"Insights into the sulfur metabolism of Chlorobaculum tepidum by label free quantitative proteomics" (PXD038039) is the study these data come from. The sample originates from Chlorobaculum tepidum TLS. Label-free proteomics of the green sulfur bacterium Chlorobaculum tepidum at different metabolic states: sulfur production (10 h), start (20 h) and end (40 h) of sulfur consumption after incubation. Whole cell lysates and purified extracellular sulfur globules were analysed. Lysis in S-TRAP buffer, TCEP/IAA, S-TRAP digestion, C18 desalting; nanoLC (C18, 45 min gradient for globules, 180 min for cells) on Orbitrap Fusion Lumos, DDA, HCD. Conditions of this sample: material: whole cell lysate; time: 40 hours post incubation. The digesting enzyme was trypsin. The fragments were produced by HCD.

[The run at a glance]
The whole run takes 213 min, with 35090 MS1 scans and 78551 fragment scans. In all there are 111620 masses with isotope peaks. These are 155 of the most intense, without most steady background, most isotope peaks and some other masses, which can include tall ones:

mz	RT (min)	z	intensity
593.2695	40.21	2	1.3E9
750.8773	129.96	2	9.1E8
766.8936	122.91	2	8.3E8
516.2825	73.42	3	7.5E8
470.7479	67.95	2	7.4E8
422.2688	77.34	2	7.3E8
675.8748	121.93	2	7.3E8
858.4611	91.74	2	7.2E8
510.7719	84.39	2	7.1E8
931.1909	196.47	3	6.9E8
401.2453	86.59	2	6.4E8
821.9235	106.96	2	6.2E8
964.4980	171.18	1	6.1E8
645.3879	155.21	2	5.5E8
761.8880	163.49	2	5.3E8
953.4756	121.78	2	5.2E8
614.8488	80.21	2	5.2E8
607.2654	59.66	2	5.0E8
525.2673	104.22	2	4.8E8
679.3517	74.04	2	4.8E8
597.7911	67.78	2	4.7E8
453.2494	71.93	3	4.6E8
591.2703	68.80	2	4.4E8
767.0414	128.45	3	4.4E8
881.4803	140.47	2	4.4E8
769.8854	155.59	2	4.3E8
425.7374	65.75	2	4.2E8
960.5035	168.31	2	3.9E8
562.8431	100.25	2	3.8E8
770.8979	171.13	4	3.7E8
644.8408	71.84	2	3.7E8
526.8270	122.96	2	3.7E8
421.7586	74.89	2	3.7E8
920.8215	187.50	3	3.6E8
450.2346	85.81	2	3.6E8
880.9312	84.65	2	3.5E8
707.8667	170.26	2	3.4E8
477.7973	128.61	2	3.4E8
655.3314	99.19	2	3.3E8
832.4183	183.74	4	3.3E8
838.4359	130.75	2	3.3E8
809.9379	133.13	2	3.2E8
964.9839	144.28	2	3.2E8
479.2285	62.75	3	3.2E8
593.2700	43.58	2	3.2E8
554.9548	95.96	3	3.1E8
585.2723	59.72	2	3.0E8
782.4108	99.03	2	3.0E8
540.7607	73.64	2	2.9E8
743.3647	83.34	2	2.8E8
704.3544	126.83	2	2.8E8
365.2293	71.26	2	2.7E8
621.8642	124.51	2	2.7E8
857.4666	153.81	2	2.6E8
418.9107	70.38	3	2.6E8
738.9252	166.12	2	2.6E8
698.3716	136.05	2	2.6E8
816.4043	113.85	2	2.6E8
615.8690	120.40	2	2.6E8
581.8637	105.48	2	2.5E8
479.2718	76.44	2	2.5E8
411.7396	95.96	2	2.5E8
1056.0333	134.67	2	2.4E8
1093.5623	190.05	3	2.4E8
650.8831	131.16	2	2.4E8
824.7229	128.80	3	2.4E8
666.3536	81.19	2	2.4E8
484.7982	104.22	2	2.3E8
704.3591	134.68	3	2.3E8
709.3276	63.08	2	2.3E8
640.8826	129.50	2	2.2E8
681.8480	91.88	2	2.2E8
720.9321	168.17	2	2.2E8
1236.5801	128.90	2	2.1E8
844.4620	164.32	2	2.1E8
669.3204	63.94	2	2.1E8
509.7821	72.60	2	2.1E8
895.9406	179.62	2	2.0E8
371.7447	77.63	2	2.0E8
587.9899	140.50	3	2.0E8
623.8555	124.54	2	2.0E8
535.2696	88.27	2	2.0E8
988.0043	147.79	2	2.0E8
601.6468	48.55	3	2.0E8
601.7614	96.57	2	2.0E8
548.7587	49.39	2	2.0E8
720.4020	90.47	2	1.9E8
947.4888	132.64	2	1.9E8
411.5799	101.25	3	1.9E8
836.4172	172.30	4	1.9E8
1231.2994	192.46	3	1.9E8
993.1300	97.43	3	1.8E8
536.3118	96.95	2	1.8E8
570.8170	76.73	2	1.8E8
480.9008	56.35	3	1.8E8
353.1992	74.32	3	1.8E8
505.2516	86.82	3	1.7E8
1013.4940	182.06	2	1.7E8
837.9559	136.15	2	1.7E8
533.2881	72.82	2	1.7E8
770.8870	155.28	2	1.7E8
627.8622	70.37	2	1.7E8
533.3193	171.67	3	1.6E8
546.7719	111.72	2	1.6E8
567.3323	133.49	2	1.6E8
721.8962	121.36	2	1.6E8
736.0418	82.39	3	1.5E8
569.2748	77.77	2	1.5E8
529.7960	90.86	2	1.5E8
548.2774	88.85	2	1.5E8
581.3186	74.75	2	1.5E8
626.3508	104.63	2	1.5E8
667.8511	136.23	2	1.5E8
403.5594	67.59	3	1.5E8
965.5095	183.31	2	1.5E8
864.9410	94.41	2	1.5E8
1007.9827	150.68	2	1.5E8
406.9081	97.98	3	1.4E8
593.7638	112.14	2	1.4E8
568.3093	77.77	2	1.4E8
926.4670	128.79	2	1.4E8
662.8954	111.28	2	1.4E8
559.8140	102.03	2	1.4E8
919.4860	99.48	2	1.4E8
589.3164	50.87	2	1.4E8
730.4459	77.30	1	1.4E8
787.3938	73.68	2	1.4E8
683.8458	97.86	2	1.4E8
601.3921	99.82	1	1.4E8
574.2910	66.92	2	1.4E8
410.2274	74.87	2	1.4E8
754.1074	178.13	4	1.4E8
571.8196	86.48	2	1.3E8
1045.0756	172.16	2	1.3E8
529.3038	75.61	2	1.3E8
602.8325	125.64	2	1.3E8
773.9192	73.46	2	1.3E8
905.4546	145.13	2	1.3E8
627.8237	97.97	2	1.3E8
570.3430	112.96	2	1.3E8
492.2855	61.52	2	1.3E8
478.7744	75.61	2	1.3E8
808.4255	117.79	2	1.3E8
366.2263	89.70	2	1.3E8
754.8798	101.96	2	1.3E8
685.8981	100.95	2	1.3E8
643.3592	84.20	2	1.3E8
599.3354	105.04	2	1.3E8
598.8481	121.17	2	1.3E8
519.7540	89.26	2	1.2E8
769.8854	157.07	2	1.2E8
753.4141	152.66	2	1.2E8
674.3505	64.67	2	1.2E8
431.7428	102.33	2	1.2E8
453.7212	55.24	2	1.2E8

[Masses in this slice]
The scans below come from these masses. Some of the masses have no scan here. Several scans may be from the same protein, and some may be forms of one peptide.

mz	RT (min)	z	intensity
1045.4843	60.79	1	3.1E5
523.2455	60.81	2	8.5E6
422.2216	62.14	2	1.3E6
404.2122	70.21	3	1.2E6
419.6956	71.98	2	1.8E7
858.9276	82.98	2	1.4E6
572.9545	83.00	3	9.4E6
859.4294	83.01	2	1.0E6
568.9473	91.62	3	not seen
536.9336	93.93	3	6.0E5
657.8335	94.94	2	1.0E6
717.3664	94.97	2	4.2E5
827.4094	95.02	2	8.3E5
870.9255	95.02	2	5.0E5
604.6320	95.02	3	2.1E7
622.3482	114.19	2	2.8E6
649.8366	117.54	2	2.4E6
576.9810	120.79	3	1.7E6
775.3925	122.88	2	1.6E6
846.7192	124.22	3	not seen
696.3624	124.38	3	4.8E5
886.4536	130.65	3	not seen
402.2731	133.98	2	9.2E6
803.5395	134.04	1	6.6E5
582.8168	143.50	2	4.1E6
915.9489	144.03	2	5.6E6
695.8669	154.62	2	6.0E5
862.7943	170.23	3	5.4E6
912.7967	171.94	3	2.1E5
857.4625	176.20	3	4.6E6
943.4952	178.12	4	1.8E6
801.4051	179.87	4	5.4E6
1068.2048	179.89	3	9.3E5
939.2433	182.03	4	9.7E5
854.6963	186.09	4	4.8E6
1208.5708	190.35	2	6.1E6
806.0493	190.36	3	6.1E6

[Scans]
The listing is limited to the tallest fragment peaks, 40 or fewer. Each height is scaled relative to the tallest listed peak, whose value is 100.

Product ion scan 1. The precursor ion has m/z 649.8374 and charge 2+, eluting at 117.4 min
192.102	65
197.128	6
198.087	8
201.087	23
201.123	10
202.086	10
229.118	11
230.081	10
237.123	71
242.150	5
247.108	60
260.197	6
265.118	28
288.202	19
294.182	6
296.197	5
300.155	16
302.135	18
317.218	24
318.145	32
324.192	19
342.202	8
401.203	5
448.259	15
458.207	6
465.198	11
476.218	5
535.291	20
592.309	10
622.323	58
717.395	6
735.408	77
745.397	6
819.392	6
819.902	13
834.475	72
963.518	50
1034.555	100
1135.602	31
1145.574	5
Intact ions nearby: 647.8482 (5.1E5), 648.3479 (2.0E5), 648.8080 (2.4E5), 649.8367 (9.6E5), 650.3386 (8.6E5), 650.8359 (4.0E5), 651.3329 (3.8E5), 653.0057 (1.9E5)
Annotation: 260.197 y2 +LK | 317.218 y3 +G | 448.259 y4 +M | 535.291 y5 +S | 622.323 y6 +S | 735.408 y7 +L | 834.475 y8 +V | 963.518 y9 +E | 1034.555 y10 +A | 1135.602 y11 +T | 265.118 b2 +YT | 465.198 b4 +AE | 717.395 y7-H2O | 247.108 b2-H2O | 318.145 b3-H2O | 237.123 a2 | 201.087 AE internal | 201.123 LS internal | 229.118 EV internal | 300.155 AEV internal | 302.135 TAE internal | 324.192 EVL-H2O internal | 342.202 EVL internal | 401.203 TAEV internal
Best hit: YTAEVLSSMGLK, 99%
From: Phosphoglucomutase/phosphomannomutase family protein (CT0279, Q8KFP3)

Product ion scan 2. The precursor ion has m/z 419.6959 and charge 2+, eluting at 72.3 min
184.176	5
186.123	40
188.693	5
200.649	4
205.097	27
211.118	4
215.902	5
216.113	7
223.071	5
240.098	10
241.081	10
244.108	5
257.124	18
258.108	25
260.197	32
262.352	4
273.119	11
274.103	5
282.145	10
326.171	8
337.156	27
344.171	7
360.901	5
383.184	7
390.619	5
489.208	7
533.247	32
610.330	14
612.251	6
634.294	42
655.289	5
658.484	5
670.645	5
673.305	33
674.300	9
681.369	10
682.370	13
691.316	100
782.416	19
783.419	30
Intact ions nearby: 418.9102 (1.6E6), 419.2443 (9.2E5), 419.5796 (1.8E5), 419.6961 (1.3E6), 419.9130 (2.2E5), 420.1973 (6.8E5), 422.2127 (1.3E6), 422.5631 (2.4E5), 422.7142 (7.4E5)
Annotation: 533.247 y4 | 634.294 y5 +T | 691.316 y6 +G | 205.097 b2 +FG | 344.171 y2-NH3 | 673.305 y6-H2O | 674.300 y6-NH3 | 337.156 y6-H2O++ | 216.113 GW-CO internal | 244.108 GW internal | 274.103 GTD internal
Best hit: FGTDGWR, 95%
From: Phosphoglucomutase/phosphomannomutase family protein (CT0279, Q8KFP3)

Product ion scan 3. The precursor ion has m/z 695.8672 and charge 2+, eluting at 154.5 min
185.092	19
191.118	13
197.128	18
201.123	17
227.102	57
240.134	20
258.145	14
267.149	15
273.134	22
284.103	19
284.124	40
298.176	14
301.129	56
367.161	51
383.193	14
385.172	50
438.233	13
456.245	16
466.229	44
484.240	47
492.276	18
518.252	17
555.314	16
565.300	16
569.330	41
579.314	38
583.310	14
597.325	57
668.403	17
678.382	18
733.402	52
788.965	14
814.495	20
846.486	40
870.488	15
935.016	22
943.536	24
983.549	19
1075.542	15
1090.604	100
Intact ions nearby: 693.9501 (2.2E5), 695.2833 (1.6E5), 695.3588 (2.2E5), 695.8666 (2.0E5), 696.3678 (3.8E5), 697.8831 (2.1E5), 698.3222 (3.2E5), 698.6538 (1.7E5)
Annotation: 814.495 y7 | 943.536 y8 +E | 1090.604 y9 +F | 301.129 b2 +YH | 273.134 a2
Best hit: YHFEGGWLLIR, 90%
From: Phosphoglucomutase/phosphomannomutase family protein (CT0279, Q8KFP3)

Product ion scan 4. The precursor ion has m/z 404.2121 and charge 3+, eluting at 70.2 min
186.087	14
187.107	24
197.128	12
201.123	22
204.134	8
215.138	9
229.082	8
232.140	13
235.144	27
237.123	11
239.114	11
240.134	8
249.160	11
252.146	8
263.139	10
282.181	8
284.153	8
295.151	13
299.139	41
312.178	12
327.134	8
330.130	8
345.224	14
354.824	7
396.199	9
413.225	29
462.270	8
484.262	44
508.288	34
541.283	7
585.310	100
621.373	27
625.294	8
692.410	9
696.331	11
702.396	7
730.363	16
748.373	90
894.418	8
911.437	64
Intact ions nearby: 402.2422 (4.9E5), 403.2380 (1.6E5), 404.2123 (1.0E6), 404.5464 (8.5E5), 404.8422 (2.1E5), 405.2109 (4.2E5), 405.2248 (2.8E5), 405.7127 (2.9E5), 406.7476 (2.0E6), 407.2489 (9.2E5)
Annotation: 312.178 y2 +HR | 413.225 y3 +T | 484.262 y4 +A | 585.310 y5 +T | 748.373 y6 +Y | 911.437 y7 +Y | 201.123 b2 +LS | 295.151 y2-NH3 | 396.199 y3-NH3 | 284.153 y5-H2O++ | 730.363 y6-H2O | 894.418 y7-NH3 | 282.181 b3-H2O | 187.107 SV internal | 235.144 VY-CO internal | 239.114 TH internal | 263.139 VY internal | 299.139 YY-CO internal | 327.134 YY internal
Best hit: LSVYYTATHR, 99%
From: PSP1 C-terminal domain-containing protein (CT0968, Q8KDS6)
Likely interfering peptide: NALYLGR (2+, m/z 403.73): 186.087 b2 | 232.140 y2 | 345.224 y3 | 508.288 y4 | 621.373 y5 | 692.410 y6

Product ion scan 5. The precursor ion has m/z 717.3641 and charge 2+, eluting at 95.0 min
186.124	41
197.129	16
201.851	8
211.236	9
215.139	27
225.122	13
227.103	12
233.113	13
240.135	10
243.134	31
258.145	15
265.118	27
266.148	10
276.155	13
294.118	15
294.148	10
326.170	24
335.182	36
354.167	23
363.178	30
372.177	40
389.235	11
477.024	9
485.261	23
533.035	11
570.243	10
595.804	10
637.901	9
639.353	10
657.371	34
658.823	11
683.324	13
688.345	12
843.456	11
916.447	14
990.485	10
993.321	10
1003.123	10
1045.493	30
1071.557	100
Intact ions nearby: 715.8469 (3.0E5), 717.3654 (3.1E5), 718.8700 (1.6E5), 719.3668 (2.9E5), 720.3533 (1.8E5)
Annotation: 276.155 y2 +EK | 389.235 y3 +I | 1071.557 y9 | 363.178 b4 | 688.345 b7 +PEV | 916.447 b9 +ID | 1045.493 b10 +E | 258.145 y2-H2O | 595.804 y10-H2O++ | 335.182 a4 | 326.170 PEV internal | 354.167 EIE-H2O internal | 372.177 EIE internal | 683.324 PEVIDE internal
Best hit: GPAHPEVIDEIEK, 65% / none of these, 35%
From: Phosphoglucomutase/phosphomannomutase family protein (CT0279, Q8KFP3), if the peptide is right

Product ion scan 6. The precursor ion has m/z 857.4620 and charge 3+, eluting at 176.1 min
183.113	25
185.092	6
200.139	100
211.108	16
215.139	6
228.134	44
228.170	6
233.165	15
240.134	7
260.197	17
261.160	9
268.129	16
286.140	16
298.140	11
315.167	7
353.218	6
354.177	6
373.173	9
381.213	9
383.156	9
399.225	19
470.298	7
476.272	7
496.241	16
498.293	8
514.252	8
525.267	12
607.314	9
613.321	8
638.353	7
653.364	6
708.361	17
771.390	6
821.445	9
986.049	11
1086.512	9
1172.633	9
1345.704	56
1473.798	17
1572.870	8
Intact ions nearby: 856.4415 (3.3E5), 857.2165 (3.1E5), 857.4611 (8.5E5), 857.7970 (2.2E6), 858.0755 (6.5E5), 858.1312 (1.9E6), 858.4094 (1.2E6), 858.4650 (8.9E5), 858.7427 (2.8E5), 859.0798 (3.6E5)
Annotation: 260.197 y2 +IK | 476.272 y4 +TD | 607.314 y5 +M | 708.361 y6 +T | 821.445 y7 +I | 1345.704 y12 | 1473.798 y13 +K | 1572.870 y14 +V | 986.049 y18++ | 228.134 b2 +NL | 315.167 b3 +S | 211.108 b2-NH3 | 298.140 b3-NH3 | 354.177 b4-H2O | 200.139 a2 | 185.092 PS internal | 215.139 TL internal | 228.170 VK internal | 286.140 GID internal | 373.173 SGID internal | 399.225 PSTL internal | 498.293 PSTLV internal | 525.267 PAENL internal | 638.353 PAENLI internal
Best hit: NLSGIDPSTLVKPAENLITMTDIK, 90%
From: Phosphoglucomutase/phosphomannomutase family protein (CT0279, Q8KFP3)

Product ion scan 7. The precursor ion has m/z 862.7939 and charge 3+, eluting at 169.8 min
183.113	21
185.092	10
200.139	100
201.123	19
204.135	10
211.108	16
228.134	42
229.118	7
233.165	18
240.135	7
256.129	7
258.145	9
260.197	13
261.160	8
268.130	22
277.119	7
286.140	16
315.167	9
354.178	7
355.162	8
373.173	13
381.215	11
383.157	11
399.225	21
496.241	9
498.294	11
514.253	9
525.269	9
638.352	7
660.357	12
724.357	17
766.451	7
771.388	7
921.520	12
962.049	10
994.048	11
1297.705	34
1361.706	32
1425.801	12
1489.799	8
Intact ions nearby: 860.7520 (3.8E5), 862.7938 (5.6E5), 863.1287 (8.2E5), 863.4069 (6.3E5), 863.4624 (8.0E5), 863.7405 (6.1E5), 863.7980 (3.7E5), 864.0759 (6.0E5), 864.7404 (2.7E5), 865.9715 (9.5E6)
Against scan 6, this peptide measures about 16.00 Da heavier. Recurring here: scan 6's b2, b3 and y2. Shifted by that mass, divided by the ion's charge: that scan's y6 to 724.357, y12 to 1361.706, y13 to 1489.799, y18++ to 994.048.
Annotation: 260.197 y2 +IK | 724.357 y6 | 1361.706 y12 | 1489.799 y13 +K | 994.048 y18++ | 228.134 b2 +NL | 315.167 b3 +S | 660.357 y6-CH4SO | 1297.705 y12-CH4SO | 1425.801 y13-CH4SO | 962.049 y18-CH4SO++ | 211.108 b2-NH3 | 354.178 b4-H2O | 355.162 b4-NH3 | 200.139 a2 | 183.113 LS-H2O internal | 185.092 PS internal | 201.123 LS internal | 229.118 ID internal | 240.135 LSG-H2O internal | 258.145 LSG internal | 286.140 GID internal | 373.173 SGID internal | 399.225 PSTL internal | 498.294 PSTLV internal | 525.269 PAENL internal | 638.352 PAENLI internal
Best hit: NLSGIDPSTLVKPAENLITM(ox)TDIK, 90%
From: Phosphoglucomutase/phosphomannomutase family protein (CT0279, Q8KFP3)

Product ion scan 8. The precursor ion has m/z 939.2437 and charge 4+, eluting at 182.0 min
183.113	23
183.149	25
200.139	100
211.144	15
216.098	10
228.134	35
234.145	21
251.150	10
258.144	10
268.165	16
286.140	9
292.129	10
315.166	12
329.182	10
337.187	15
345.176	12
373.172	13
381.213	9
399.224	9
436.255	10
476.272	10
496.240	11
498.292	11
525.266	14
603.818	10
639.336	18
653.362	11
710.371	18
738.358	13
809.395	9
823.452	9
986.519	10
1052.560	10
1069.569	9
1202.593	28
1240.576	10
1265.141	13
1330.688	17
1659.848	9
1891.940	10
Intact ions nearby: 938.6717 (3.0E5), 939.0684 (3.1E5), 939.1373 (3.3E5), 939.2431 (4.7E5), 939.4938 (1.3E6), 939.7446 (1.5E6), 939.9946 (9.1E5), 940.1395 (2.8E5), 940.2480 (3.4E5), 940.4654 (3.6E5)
Compared with scan 6, this peptide measures about 1183.58 Da heavier. The peaks in common include that scan's b2 and b3. Moved by the same mass: scan 6's y4 to 1659.848 (y14 here), y6 to 1891.940 (y16 here).
Annotation: 234.145 y2 +SK | 476.272 y4 +LE | 639.336 y5 +Y | 710.371 y6 +A | 823.452 y7 +I | 986.519 y8 +Y | 1202.593 y10 +SE | 1330.688 y11 +K | 1659.848 y14 +TDI | 1891.940 y16 +TM | 1265.141 y22++ | 228.134 b2 +NL | 315.166 b3 +S | 345.176 y3-H2O | 653.362 b13-NH3++ | 200.139 a2 | 258.144 LSG internal | 286.140 GID internal | 373.172 SGID internal | 399.224 PSTL internal | 498.292 PSTLV internal | 525.266 PAENL internal
Best hit: NLSGIDPSTLVKPAENLITMTDIKSEYIAYLESK, 90%
From: Phosphoglucomutase/phosphomannomutase family protein (CT0279, Q8KFP3)

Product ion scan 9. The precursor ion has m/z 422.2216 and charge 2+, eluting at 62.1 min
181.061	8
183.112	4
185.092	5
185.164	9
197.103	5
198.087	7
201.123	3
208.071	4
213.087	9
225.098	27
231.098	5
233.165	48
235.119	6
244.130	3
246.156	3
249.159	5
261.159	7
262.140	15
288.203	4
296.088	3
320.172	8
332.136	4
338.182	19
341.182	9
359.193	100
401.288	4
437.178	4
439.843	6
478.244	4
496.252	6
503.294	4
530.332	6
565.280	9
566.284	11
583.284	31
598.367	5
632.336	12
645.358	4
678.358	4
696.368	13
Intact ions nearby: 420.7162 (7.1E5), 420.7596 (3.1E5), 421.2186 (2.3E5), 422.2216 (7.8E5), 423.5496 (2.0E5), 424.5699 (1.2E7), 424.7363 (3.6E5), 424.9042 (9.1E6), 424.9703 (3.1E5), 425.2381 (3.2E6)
Annotation: 262.140 y2 +DK | 359.193 y3 +P | 496.252 y4 +H | 583.284 y5 +S | 696.368 y6 +L | 261.159 b2 +FL | 244.130 y2-H2O | 341.182 y3-H2O | 478.244 y4-H2O | 678.358 y6-H2O | 233.165 a2 | 183.112 LS-H2O internal | 185.092 PD-CO internal | 197.103 SH-CO internal | 201.123 LS internal | 213.087 PD internal | 225.098 SH internal | 235.119 HP internal | 320.172 LSH-H2O internal | 338.182 LSH internal | 437.178 SHPD internal
Best hit: FLSHPDK, 99%
From: Phosphoglucomutase/phosphomannomutase family protein (CT0279, Q8KFP3)

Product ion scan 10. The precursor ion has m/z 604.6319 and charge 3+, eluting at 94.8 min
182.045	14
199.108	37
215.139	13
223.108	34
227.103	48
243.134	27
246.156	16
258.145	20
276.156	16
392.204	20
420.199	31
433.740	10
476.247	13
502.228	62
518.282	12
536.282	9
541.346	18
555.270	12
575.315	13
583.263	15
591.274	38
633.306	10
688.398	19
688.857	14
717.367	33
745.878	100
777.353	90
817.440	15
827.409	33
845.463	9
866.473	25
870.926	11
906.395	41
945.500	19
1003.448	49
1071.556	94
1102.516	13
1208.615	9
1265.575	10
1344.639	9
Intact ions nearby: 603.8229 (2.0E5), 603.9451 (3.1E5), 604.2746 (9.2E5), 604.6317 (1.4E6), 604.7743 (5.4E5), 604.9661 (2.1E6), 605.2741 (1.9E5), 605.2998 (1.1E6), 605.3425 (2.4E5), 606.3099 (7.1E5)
Annotation: 276.156 y2 +EK | 518.282 y4 +EI | 633.306 y5 +D | 845.463 y7 +VI | 1071.556 y9 +PE | 536.282 y9++ | 1208.615 y10 +H | 688.857 y12++ +PA | 717.367 y13++ +G | 745.878 y14++ +G | 827.409 y15++ +Y | 870.926 y16++ +S | 258.145 y2-H2O
Best hit: ASYGGPAHPEVIDEIEK, 99%
From: Phosphoglucomutase/phosphomannomutase family protein (CT0279, Q8KFP3)
Likely interfering peptide: GFPEWSEEAR (2+, m/z 604.27): 246.156 y2 | 591.274 y5 | 777.353 y6 | 906.395 y7 | 1003.448 y8

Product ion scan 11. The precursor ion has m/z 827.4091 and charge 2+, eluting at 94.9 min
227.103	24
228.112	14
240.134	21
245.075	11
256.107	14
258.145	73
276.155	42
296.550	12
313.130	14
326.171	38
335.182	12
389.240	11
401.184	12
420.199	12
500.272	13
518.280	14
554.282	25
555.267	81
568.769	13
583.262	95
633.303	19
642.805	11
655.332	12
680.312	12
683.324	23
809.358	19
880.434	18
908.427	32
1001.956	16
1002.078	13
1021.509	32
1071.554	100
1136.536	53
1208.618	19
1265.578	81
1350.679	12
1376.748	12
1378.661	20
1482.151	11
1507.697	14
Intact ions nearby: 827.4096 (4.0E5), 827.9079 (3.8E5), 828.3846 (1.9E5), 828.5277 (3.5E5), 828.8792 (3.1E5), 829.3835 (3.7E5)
Relative to scan 10, the neutral mass is about 158.07 Da lighter. The two peak together, so the shorter may have broken off the longer in the ion source. The peaks in common include scan 10's y2, y4, y5, y9 and y10.
Annotation: 276.155 y2 +EK | 389.240 y3 +I | 518.280 y4 +E | 633.303 y5 +D | 1071.554 y9 | 1208.618 y10 +H | 583.262 b6 | 680.312 b7 +P | 809.358 b8 +E | 908.427 b9 +V | 1021.509 b10 +I | 1136.536 b11 +D | 568.769 b11++ | 1265.578 b12 +E | 1378.661 b13 +I | 1507.697 b14 +E | 258.145 y2-H2O | 500.272 y4-H2O | 555.267 a6 | 880.434 a9 | 227.103 PE internal | 245.075 DE internal | 326.171 PEV internal | 554.282 PEVID internal | 683.324 PEVIDE internal
Best hit: YGGPAHPEVIDEIEK, 99%
From: Phosphoglucomutase/phosphomannomutase family protein (CT0279, Q8KFP3)

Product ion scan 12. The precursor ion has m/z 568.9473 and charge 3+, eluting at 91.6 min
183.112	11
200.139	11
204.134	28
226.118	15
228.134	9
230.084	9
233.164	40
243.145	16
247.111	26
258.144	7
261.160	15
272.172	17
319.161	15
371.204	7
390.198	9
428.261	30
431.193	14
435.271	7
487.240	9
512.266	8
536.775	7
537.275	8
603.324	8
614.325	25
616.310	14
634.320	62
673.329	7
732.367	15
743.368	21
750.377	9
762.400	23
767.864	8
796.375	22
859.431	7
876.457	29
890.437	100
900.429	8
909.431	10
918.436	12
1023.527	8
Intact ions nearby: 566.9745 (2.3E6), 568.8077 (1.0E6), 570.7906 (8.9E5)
Annotation: 371.204 y3 +SHK | 732.367 y6 +FVD | 918.436 y8 +GE | 767.864 y13++ | 796.375 y14++ +G | 487.240 b9++ | 900.429 y8-H2O
Best hit: IGMLDEKGEFVDSHK, 90%
From: Phosphoglucomutase/phosphomannomutase family protein (CT0279, Q8KFP3)
Likely interfering peptide: VM(ox)FEADGVPR (2+, m/z 568.77): 247.111 b2 | 272.172 y2 | 428.261 y4 | 614.325 y6 | 743.368 y7 | 890.437 y8

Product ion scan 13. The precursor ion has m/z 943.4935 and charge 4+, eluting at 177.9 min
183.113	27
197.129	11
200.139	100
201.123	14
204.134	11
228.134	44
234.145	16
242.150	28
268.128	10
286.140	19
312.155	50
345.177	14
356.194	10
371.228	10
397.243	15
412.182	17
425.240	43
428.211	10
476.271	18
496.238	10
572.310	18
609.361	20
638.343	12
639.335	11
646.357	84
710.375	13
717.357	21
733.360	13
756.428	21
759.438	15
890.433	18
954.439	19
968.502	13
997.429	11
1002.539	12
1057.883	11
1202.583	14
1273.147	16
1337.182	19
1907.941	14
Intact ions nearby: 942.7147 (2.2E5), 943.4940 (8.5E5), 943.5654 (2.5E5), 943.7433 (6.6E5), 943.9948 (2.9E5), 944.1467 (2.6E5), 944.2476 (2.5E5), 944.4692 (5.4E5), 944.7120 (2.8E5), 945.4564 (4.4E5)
Annotation: 234.145 y2 +SK | 476.271 y4 +LE | 639.335 y5 +Y | 710.375 y6 +A | 1202.583 y10 | 1907.941 y16 | 1273.147 y22++ | 1337.182 y23++ +K | 228.134 b2 +NL | 345.177 y3-H2O | 968.502 y8-H2O | 200.139 a2 | 286.140 GID internal | 371.228 LSGI internal | 412.182 PAEN internal | 428.211 AENL internal
Best hit: NLSGIDPSTLVKPAENLITM(ox)TDIKSEYIAYLESK as its M+1 isotope, 90%
From: Phosphoglucomutase/phosphomannomutase family protein (CT0279, Q8KFP3)

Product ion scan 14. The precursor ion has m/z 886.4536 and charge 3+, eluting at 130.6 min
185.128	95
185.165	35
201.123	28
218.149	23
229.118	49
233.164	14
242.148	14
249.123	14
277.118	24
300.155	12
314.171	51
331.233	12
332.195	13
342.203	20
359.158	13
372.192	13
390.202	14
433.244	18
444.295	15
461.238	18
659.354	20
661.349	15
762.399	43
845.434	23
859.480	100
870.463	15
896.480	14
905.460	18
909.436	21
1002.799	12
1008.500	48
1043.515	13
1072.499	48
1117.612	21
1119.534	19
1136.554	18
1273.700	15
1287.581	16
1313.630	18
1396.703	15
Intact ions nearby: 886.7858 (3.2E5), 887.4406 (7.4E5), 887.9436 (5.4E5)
Annotation: no ion series assigned
Best hit: unidentified
Part of the spectrum fits: ALEFLQYM(ox)TTNDLAK (2+, m/z 887.44): 185.128 b2 | 218.149 y2 | 314.171 b3 | 331.233 y3 | 461.238 b4 | 661.349 y6 | 762.399 y7 | 909.436 y8 | 1072.499 y9

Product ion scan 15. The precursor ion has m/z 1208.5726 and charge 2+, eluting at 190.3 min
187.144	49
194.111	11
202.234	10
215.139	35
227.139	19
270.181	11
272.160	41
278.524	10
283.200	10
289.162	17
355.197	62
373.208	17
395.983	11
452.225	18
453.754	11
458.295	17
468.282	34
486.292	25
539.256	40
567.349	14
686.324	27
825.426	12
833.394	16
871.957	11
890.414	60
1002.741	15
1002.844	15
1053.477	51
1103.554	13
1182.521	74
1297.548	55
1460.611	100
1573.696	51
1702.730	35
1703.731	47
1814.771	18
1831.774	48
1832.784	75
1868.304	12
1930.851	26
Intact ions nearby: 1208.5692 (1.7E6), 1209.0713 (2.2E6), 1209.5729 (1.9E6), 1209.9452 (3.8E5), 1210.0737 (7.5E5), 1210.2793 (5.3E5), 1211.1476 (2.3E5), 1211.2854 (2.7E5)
Annotation: 289.162 y2 +NR | 452.225 y3 +Y | 539.256 y4 +S | 686.324 y5 +F | 833.394 y6 +F | 890.414 y7 +G | 1053.477 y8 +Y | 1182.521 y9 +E | 1297.548 y10 +D | 1460.611 y11 +Y | 1573.696 y12 +L | 1702.730 y13 +E | 1831.774 y14 +E | 1930.851 y15 +V | 215.139 b2 +TL | 373.208 b4 +TG | 486.292 b5 +L | 355.197 b4-H2O | 468.282 b5-H2O | 567.349 b6-H2O | 187.144 a2 | 458.295 a5 | 270.181 GLV internal | 272.160 LTG internal | 1703.731 y13 13C | 1832.784 y14 13C
Best hit: TLTGLVEELYDEYGFFSYNR, 98%
From: Phosphoglucomutase/phosphomannomutase family protein (CT0279, Q8KFP3)

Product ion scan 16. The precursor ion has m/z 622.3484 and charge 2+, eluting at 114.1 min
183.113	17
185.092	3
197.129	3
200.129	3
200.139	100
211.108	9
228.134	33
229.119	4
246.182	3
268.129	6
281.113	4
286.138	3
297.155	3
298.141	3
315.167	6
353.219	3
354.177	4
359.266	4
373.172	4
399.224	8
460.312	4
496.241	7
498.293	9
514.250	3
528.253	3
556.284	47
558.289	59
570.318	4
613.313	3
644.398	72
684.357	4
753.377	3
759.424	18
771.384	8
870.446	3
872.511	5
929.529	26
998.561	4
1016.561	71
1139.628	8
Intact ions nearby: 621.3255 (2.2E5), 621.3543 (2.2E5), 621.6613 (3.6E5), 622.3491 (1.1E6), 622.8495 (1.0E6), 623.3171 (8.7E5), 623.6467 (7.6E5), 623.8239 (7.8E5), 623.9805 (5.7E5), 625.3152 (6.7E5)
Compared with scan 6, this peptide measures about 1326.68 Da lighter. The peaks in common include that scan's b2 and b3. Shifted by that mass: scan 6's y14 to 246.182 (y2 here).
Annotation: 246.182 y2 +VK | 359.266 y3 +L | 460.312 y4 +T | 644.398 y6 +PS | 759.424 y7 +D | 872.511 y8 +I | 929.529 y9 +G | 1016.561 y10 +S | 228.134 b2 +NL | 315.167 b3 +S | 998.561 y10-H2O | 211.108 b2-NH3 | 297.155 b3-H2O | 298.141 b3-NH3 | 354.177 b4-H2O | 200.139 a2 | 185.092 PS internal | 229.119 ID internal | 286.138 GID internal | 373.172 SGID internal | 399.224 PSTL internal | 498.293 PSTLV internal
Best hit: NLSGIDPSTLVK, 99%
From: Phosphoglucomutase/phosphomannomutase family protein (CT0279, Q8KFP3)

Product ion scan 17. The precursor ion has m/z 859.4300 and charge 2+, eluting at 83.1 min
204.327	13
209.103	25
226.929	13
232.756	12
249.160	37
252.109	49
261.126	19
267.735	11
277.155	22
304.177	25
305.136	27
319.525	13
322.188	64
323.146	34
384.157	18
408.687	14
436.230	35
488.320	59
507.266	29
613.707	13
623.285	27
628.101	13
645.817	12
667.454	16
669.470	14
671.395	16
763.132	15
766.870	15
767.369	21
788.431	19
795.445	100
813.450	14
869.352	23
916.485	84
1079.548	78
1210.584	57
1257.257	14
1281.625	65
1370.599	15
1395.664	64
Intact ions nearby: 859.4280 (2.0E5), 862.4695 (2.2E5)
Annotation: 488.320 y4 | 788.431 y7 +GQD | 916.485 y9 +GA | 1079.548 y10 +Y | 1210.584 y11 +M | 1281.625 y12 +A | 1395.664 y13 +N | 766.870 y14++ +H | 322.188 b3 +IAH | 436.230 b4 +N | 507.266 b5 +A | 304.177 b3-H2O | 209.103 AH internal | 252.109 HN internal | 323.146 AHN internal | 767.369 y14++ 13C
Best hit: IAHNAMYGAGQDIVTR as its M+1 isotope, 99%
From: Phosphoglucomutase/phosphomannomutase family protein (CT0279, Q8KFP3)

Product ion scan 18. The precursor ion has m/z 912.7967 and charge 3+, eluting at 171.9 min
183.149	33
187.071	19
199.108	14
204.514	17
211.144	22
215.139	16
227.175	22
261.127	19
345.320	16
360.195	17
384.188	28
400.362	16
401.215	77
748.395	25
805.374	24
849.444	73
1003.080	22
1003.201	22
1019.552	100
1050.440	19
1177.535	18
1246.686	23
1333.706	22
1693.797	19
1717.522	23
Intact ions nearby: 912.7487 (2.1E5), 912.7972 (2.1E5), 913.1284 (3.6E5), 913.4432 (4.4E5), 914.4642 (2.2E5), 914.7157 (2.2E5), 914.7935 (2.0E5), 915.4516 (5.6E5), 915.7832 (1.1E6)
Annotation: 401.215 y3 +PER | 748.395 y6 +SFL | 849.444 y7 +T | 1019.552 y9 +GI | 1246.686 y12 +GGI | 1333.706 y13 +S | 261.127 b2 +LM(ox) | 805.374 b7 | 384.188 y3-NH3 | 183.149 LP-CO internal | 187.071 GE internal | 211.144 LP internal | 215.139 IT internal | 227.175 IL internal
Best hit: LM(ox)TTNDILIGGEESGGIGITSFLPER, 90%
From: Phosphoglucomutase/phosphomannomutase family protein (CT0279, Q8KFP3)

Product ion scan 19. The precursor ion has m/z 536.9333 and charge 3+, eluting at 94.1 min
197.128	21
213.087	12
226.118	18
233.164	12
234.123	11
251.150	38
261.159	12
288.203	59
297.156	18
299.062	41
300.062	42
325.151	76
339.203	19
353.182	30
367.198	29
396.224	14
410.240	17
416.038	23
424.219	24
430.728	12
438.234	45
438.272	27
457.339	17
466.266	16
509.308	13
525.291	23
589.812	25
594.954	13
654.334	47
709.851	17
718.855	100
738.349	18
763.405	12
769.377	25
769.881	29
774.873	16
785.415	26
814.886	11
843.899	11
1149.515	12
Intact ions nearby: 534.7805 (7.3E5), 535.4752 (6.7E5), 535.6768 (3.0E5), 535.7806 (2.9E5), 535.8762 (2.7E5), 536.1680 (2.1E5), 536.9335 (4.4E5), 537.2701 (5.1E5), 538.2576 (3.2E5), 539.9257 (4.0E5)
Annotation: 288.203 y2 +IR | 525.291 y8++ | 589.812 y9++ +E | 654.334 y10++ +E | 718.855 y11++ +E | 769.377 y12++ +T | 709.851 y11-H2O++ | 769.881 y12++ 13C
Best hit: ATEEEVREFTEIR, 99%
From: PSP1 C-terminal domain-containing protein (CT0968, Q8KDS6)

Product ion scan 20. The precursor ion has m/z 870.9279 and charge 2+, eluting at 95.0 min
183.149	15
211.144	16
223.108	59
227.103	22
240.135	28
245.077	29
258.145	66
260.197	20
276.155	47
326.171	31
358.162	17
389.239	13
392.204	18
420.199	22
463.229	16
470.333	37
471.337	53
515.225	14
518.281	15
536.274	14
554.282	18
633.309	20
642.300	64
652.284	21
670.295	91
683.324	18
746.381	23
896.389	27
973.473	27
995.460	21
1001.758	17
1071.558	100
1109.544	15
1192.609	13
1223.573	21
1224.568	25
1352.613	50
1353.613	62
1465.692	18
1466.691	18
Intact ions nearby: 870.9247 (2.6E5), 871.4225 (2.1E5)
Relative to scan 10, the neutral mass is about 71.03 Da lighter. The two peak together, so the shorter may have broken off the longer in the ion source. The peaks in common include scan 10's y2, y4, y5 and y9.
Annotation: 276.155 y2 +EK | 389.239 y3 +I | 518.281 y4 +E | 633.309 y5 +D | 1071.558 y9 | 670.295 b7 | 896.389 b9 +PE | 995.460 b10 +V | 1223.573 b12 +ID | 1352.613 b13 +E | 1465.692 b14 +I | 258.145 y2-H2O | 515.225 b6-H2O | 652.284 b7-H2O | 223.108 a2 | 642.300 a7 | 227.103 PE internal | 245.077 DE internal | 326.171 PEV internal | 358.162 IDE internal | 463.229 HPEV internal | 554.282 PEVID internal | 683.324 PEVIDE internal | 1224.568 b12 13C | 1353.613 b13 13C | 1466.691 b14 13C
Best hit: SYGGPAHPEVIDEIEK, 90%
From: Phosphoglucomutase/phosphomannomutase family protein (CT0279, Q8KFP3)

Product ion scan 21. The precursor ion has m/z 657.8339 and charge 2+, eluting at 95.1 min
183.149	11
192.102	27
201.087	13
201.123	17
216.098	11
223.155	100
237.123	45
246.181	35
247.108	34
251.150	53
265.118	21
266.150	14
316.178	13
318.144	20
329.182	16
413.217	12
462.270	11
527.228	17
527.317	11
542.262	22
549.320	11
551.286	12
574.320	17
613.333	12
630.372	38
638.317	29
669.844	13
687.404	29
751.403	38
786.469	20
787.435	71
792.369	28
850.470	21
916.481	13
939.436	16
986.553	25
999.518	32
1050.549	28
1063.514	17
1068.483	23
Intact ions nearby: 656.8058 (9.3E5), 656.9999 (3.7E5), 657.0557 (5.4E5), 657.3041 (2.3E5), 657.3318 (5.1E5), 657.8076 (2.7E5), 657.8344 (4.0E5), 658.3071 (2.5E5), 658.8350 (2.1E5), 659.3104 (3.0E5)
Relative to scan 1, this peptide measures about 15.99 Da heavier. The peaks in common include that scan's b2. Moved by the same mass: scan 1's y5 to 551.286, y6 to 638.317, y7 to 751.403, y8 to 850.470, y10 to 1050.549.
Annotation: 551.286 y5 | 638.317 y6 +S | 751.403 y7 +L | 850.470 y8 +V | 1050.549 y10 +AE | 265.118 b2 +YT | 574.320 y6-CH4SO | 687.404 y7-CH4SO | 786.469 y8-CH4SO | 986.553 y10-CH4SO | 247.108 b2-H2O | 318.144 b3-H2O | 237.123 a2
Best hit: YTAEVLSSM(ox)GLK, 90%
From: Phosphoglucomutase/phosphomannomutase family protein (CT0279, Q8KFP3)

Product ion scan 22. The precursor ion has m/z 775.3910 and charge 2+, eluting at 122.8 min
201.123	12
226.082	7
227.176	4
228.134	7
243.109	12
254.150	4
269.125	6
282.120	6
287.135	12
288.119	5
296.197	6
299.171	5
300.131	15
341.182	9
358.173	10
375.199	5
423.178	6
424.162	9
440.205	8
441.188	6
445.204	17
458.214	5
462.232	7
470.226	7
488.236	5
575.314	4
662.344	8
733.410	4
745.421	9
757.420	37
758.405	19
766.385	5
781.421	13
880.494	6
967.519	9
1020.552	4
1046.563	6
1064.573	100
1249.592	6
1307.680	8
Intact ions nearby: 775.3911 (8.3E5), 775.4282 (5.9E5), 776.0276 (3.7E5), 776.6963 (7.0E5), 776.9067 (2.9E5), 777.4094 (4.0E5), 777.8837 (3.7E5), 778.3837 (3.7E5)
Annotation: 781.421 y7 | 880.494 y8 +V | 967.519 y9 +S | 1064.573 y10 +P | 1307.680 y12 +GW | 243.109 b2 +QN | 300.131 b3 +G | 1046.563 y10-H2O | 226.082 b2-NH3 | 282.120 b3-H2O | 766.385 precursor-H2O++ | 201.123 TV internal | 341.182 PSVG internal
Best hit: QNGWPSVGTTFTVR, 90%
From: PSP1 C-terminal domain-containing protein (CT0968, Q8KDS6)

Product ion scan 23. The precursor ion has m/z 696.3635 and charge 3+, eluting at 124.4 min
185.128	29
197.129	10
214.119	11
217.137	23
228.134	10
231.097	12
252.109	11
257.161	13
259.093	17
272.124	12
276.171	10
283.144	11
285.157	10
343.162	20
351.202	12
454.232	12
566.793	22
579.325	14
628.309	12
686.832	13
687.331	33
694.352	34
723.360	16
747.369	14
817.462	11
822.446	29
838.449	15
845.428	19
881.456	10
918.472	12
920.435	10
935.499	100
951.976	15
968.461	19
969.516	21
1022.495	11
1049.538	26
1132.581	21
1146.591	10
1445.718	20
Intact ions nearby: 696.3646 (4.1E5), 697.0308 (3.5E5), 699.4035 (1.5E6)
Annotation: 351.202 y3 +GFK | 628.309 y5 +YN | 838.449 y7 +PI | 935.499 y8 +P | 1049.538 y9 +N | 1445.718 y13 | 723.360 y13++ | 845.428 y15++ +MI | 951.976 y18++ +GGV | 185.128 b2 +LA | 276.171 y2-H2O | 918.472 y8-NH3 | 214.119 GGV internal | 285.157 AGGV internal
Best hit: LAGGVMITASHNPPIYNGFK, 90%
From: Phosphoglucomutase/phosphomannomutase family protein (CT0279, Q8KFP3)

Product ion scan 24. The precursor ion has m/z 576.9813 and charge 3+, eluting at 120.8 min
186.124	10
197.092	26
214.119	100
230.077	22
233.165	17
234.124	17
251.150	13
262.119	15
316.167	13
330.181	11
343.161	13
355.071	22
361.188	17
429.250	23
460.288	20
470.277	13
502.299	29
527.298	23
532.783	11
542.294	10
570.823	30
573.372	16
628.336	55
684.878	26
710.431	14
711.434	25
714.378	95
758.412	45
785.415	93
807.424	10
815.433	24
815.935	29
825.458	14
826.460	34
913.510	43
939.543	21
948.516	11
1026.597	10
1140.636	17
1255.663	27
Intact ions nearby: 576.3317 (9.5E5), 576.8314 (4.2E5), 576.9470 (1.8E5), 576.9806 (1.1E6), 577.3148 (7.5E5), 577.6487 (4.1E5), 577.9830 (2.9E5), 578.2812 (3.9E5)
Annotation: 502.299 y4 | 714.378 y6 +PD | 785.415 y7 +A | 913.510 y8 +K | 1026.597 y9 +L | 1140.636 y11 +GG | 570.823 y11++ | 1255.663 y12 +D | 628.336 y12++ | 684.878 y13++ +I | 758.412 y14++ +F | 815.433 y15++ +N | 214.119 b2 +VN | 361.188 b3 +F | 197.092 b2-NH3 | 186.124 a2 | 230.077 DGG internal | 234.124 NF-CO internal | 262.119 NF internal | 343.161 IDGG internal | 815.935 y15++ 13C
Best hit: VNFIDGGLKAPDEVVR, 99%
From: Glycosyl transferase (CT0919, Q8KDX5)

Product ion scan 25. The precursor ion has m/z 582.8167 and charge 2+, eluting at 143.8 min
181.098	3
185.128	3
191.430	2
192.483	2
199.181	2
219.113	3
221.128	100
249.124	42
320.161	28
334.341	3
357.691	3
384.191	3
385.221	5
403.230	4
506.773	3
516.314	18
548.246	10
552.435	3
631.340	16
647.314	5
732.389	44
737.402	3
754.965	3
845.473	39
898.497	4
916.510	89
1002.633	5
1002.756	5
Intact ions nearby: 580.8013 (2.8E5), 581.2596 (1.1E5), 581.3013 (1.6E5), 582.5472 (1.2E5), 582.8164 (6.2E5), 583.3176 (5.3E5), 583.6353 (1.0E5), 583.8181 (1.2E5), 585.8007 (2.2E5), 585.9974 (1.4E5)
Annotation: 403.230 y3 +IDR | 516.314 y4 +I | 631.340 y5 +D | 732.389 y6 +T | 845.473 y7 +L | 916.510 y8 +A | 249.124 b2 +TF | 320.161 b3 +A | 385.221 y3-H2O | 357.691 y6-H2O++ | 898.497 y8-H2O | 221.128 a2 | 185.128 AL internal | 219.113 FA internal
Best hit: TFALTDIIDR, 99%
From: Phosphoglucomutase/phosphomannomutase family protein (CT0279, Q8KFP3)

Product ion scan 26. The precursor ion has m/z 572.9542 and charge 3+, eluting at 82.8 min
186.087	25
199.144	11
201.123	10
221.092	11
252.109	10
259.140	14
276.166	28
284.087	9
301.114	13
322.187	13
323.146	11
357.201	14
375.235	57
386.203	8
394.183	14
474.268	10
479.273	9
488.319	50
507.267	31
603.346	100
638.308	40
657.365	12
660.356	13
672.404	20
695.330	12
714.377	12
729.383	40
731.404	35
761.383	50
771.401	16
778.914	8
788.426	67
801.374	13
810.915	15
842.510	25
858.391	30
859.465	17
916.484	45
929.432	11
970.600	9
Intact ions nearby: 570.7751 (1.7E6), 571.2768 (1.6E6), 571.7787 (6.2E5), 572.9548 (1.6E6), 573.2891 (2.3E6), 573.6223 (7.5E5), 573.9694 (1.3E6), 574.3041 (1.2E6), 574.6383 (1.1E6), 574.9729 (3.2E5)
Annotation: 276.166 y2 +TR | 375.235 y3 +V | 488.319 y4 +I | 603.346 y5 +D | 731.404 y6 +Q | 788.426 y7 +G | 859.465 y8 +A | 916.484 y9 +G | 322.187 b3 +IAH | 507.267 b5 +NA | 638.308 b6 +M | 801.374 b7 +Y | 858.391 b8 +G | 929.432 b9 +A | 259.140 y2-NH3 | 714.377 y6-NH3 | 357.201 y6-H2O++ | 771.401 y7-NH3 | 386.203 y7-NH3++ | 479.273 a5 | 186.087 NA internal | 201.123 VT internal | 221.092 YG internal | 252.109 HN internal | 301.114 GQD internal | 323.146 AHN internal | 394.183 AHNA internal
Best hit: IAHNAMYGAGQDIVTR, 99%
From: Phosphoglucomutase/phosphomannomutase family protein (CT0279, Q8KFP3)

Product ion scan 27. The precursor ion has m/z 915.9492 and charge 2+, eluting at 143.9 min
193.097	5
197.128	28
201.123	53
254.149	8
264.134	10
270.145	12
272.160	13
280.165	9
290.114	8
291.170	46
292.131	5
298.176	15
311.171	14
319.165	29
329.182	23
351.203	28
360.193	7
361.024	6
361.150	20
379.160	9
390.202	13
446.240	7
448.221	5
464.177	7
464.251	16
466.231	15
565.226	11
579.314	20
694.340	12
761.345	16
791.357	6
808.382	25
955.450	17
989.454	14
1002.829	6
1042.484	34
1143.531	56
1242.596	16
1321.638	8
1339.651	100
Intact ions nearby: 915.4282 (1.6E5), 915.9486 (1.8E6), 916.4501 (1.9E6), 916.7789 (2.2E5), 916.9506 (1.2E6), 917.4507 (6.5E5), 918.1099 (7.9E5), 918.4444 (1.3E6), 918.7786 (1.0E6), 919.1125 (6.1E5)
Annotation: 351.203 y3 +GFK | 466.231 y4 +D | 579.314 y5 +L | 694.340 y6 +D | 808.382 y7 +N | 955.450 y8 +F | 1042.484 y9 +S | 1143.531 y10 +T | 1242.596 y11 +V | 1339.651 y12 +P | 201.123 b2 +SI | 272.160 b3 +A | 329.182 b4 +G | 448.221 y4-H2O | 791.357 y7-NH3 | 1321.638 y12-H2O | 254.149 b3-H2O | 311.171 b4-H2O | 197.128 PV internal | 280.165 PVT-H2O internal | 292.131 AGY internal | 298.176 PVT internal | 360.193 YPV internal | 464.177 SFND internal
Best hit: SIAGYPVTSFNDLDGFK, 99%
From: Phosphoglucomutase/phosphomannomutase family protein (CT0279, Q8KFP3)

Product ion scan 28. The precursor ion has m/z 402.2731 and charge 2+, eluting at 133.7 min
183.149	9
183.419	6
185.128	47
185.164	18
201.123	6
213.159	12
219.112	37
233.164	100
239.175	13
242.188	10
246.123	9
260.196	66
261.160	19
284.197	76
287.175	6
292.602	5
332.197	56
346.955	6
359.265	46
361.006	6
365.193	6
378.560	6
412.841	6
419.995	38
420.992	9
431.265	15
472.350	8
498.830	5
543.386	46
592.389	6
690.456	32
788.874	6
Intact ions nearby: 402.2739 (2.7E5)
Annotation: 260.196 y2 +LK | 359.265 y3 +V | 472.350 y4 +I | 543.386 y5 +A | 690.456 y6 +F | 261.160 b2 +LF | 332.197 b3 +A | 242.188 y2-H2O | 233.164 a2 | 185.128 AI internal | 185.164 IV-CO internal | 213.159 IV internal | 219.112 FA internal | 284.197 AIV internal | 431.265 FAIV internal
Best hit: LFAIVLK, 99%
From: Phosphoglucomutase/phosphomannomutase family protein (CT0279, Q8KFP3)

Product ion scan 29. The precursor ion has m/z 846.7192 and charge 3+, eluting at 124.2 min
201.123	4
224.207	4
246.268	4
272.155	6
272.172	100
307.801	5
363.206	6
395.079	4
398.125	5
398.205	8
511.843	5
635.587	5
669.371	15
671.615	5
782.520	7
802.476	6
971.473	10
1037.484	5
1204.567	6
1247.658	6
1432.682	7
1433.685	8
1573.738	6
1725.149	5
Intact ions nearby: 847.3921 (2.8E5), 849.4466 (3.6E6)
Annotation: no ion series assigned
Best hit: no confident match

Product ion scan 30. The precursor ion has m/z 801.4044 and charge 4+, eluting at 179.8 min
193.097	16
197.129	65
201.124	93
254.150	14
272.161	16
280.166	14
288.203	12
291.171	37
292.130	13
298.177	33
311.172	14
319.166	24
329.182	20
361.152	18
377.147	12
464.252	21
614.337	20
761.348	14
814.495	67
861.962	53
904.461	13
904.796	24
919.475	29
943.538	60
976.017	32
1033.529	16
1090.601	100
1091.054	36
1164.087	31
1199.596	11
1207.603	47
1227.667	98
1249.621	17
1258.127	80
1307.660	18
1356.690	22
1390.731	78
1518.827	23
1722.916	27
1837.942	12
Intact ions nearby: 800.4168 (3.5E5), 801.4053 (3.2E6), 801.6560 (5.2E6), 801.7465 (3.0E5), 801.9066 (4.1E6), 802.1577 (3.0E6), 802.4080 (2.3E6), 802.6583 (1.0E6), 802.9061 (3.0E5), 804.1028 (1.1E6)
Relative to scan 27, this peptide measures about 1371.70 Da heavier. Recurring here: that scan's b2, b3 and b4. Moved by the same mass: that scan's y3 to 1722.916 (y14 here), y4 to 1837.942 (y15 here).
Annotation: 288.203 y2 +IR | 814.495 y7 | 943.538 y8 +E | 1090.601 y9 +F | 1227.667 y10 +H | 614.337 y10++ | 1390.731 y11 +Y | 464.252 y11+++ | 1518.827 y12 +K | 1722.916 y14 +GF | 861.962 y14++ | 1837.942 y15 +D | 919.475 y15++ | 976.017 y16++ +L | 1033.529 y17++ +D | 1164.087 y19++ +FN | 1207.603 y20++ +S | 1258.127 y21++ +T | 1307.660 y22++ +V | 904.461 y23+++ +P | 201.124 b2 +SI | 272.161 b3 +A | 329.182 b4 +G | 1249.621 y21-NH3++ | 254.150 b3-H2O | 311.172 b4-H2O | 197.129 PV internal | 280.166 PVT-H2O internal | 292.130 AGY internal | 298.177 PVT internal | 377.147 FND internal | 904.796 y23+++ 13C
Best hit: SIAGYPVTSFNDLDGFKYHFEGGWLLIR, 99%
From: Phosphoglucomutase/phosphomannomutase family protein (CT0279, Q8KFP3)

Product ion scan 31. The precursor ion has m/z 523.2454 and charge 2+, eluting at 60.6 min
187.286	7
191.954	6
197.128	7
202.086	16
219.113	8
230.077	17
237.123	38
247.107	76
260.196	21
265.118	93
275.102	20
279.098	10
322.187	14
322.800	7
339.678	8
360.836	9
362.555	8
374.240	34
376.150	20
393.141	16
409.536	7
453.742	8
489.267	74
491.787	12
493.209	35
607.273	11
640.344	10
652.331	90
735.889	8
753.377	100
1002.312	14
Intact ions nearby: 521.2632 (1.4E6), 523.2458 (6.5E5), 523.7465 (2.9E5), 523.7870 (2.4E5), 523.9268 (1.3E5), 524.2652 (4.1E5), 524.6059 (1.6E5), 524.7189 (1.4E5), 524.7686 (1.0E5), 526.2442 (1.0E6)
Annotation: 260.196 y2 +LK | 374.240 y3 +N | 489.267 y4 +D | 652.331 y5 +Y | 753.377 y6 +T | 275.102 b2-H2O | 376.150 b3-H2O | 265.118 a2 | 230.077 DN internal | 279.098 YD internal | 393.141 YDN internal
Best hit: EYTYDNLK, 99%
From: Phosphoglucomutase/phosphomannomutase family protein (CT0279, Q8KFP3)

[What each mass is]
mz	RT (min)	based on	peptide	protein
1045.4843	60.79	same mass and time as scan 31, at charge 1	EYTYDNLK	Phosphoglucomutase/phosphomannomutase family protein (Q8KFP3)
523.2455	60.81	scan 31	EYTYDNLK	Phosphoglucomutase/phosphomannomutase family protein (Q8KFP3)
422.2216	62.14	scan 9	FLSHPDK	Phosphoglucomutase/phosphomannomutase family protein (Q8KFP3)
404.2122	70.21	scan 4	LSVYYTATHR	PSP1 C-terminal domain-containing protein (Q8KDS6)
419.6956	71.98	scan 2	FGTDGWR	Phosphoglucomutase/phosphomannomutase family protein (Q8KFP3)
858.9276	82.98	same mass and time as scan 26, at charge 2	IAHNAMYGAGQDIVTR	Phosphoglucomutase/phosphomannomutase family protein (Q8KFP3)
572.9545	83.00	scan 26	IAHNAMYGAGQDIVTR	Phosphoglucomutase/phosphomannomutase family protein (Q8KFP3)
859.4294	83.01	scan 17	IAHNAMYGAGQDIVTR as its M+1 isotope	Phosphoglucomutase/phosphomannomutase family protein (Q8KFP3)
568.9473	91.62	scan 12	IGMLDEKGEFVDSHK	Phosphoglucomutase/phosphomannomutase family protein (Q8KFP3)
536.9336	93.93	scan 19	ATEEEVREFTEIR	PSP1 C-terminal domain-containing protein (Q8KDS6)
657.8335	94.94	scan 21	YTAEVLSSM(ox)GLK	Phosphoglucomutase/phosphomannomutase family protein (Q8KFP3)
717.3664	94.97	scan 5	GPAHPEVIDEIEK (uncertain)	Phosphoglucomutase/phosphomannomutase family protein (Q8KFP3), if the peptide is right
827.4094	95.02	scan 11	YGGPAHPEVIDEIEK	Phosphoglucomutase/phosphomannomutase family protein (Q8KFP3)
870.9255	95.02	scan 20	SYGGPAHPEVIDEIEK	Phosphoglucomutase/phosphomannomutase family protein (Q8KFP3)
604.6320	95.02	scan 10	ASYGGPAHPEVIDEIEK	Phosphoglucomutase/phosphomannomutase family protein (Q8KFP3)
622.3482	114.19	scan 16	NLSGIDPSTLVK	Phosphoglucomutase/phosphomannomutase family protein (Q8KFP3)
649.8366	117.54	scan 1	YTAEVLSSMGLK	Phosphoglucomutase/phosphomannomutase family protein (Q8KFP3)
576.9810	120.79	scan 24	VNFIDGGLKAPDEVVR	Glycosyl transferase (Q8KDX5)
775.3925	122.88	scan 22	QNGWPSVGTTFTVR	PSP1 C-terminal domain-containing protein (Q8KDS6)
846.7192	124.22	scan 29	unknown	-
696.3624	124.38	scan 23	LAGGVMITASHNPPIYNGFK	Phosphoglucomutase/phosphomannomutase family protein (Q8KFP3)
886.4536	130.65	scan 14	unknown	-
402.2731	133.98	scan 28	LFAIVLK	Phosphoglucomutase/phosphomannomutase family protein (Q8KFP3)
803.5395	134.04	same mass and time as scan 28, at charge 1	LFAIVLK	Phosphoglucomutase/phosphomannomutase family protein (Q8KFP3)
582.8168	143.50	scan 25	TFALTDIIDR	Phosphoglucomutase/phosphomannomutase family protein (Q8KFP3)
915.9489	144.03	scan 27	SIAGYPVTSFNDLDGFK	Phosphoglucomutase/phosphomannomutase family protein (Q8KFP3)
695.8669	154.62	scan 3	YHFEGGWLLIR	Phosphoglucomutase/phosphomannomutase family protein (Q8KFP3)
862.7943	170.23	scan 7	NLSGIDPSTLVKPAENLITM(ox)TDIK	Phosphoglucomutase/phosphomannomutase family protein (Q8KFP3)
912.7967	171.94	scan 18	LM(ox)TTNDILIGGEESGGIGITSFLPER	Phosphoglucomutase/phosphomannomutase family protein (Q8KFP3)
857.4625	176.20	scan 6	NLSGIDPSTLVKPAENLITMTDIK	Phosphoglucomutase/phosphomannomutase family protein (Q8KFP3)
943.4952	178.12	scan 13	NLSGIDPSTLVKPAENLITM(ox)TDIKSEYIAYLESK as its M+1 isotope	Phosphoglucomutase/phosphomannomutase family protein (Q8KFP3)
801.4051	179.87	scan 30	SIAGYPVTSFNDLDGFKYHFEGGWLLIR	Phosphoglucomutase/phosphomannomutase family protein (Q8KFP3)
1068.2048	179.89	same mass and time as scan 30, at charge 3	SIAGYPVTSFNDLDGFKYHFEGGWLLIR	Phosphoglucomutase/phosphomannomutase family protein (Q8KFP3)
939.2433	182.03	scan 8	NLSGIDPSTLVKPAENLITMTDIKSEYIAYLESK	Phosphoglucomutase/phosphomannomutase family protein (Q8KFP3)
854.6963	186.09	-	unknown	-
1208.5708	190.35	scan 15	TLTGLVEELYDEYGFFSYNR	Phosphoglucomutase/phosphomannomutase family protein (Q8KFP3)
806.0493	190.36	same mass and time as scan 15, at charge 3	TLTGLVEELYDEYGFFSYNR	Phosphoglucomutase/phosphomannomutase family protein (Q8KFP3)

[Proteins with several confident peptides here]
- Scans 1, 2, 3, 6, 7, 8, 9, 10, 11, 12, 13, 15, 16, 17, 18, 20, 21, 23, 25, 26, 27, 28, 30 and 31: 20 peptides of Phosphoglucomutase/phosphomannomutase family protein (CT0279, Q8KFP3). These scans cover residues 5-11, 17-24, 34-40, 60-71, 93-112, 115-165, 178-193, 248-269, 284-293, 315-340, 359-378 and 402-429 of its 460 residues. Scan 5 may belong here too.
- Scans 4, 19 and 22: 3 peptides of PSP1 C-terminal domain-containing protein (CT0968, Q8KDS6). These scans cover residues 113-125, 160-169 and 274-287 of its 333 residues.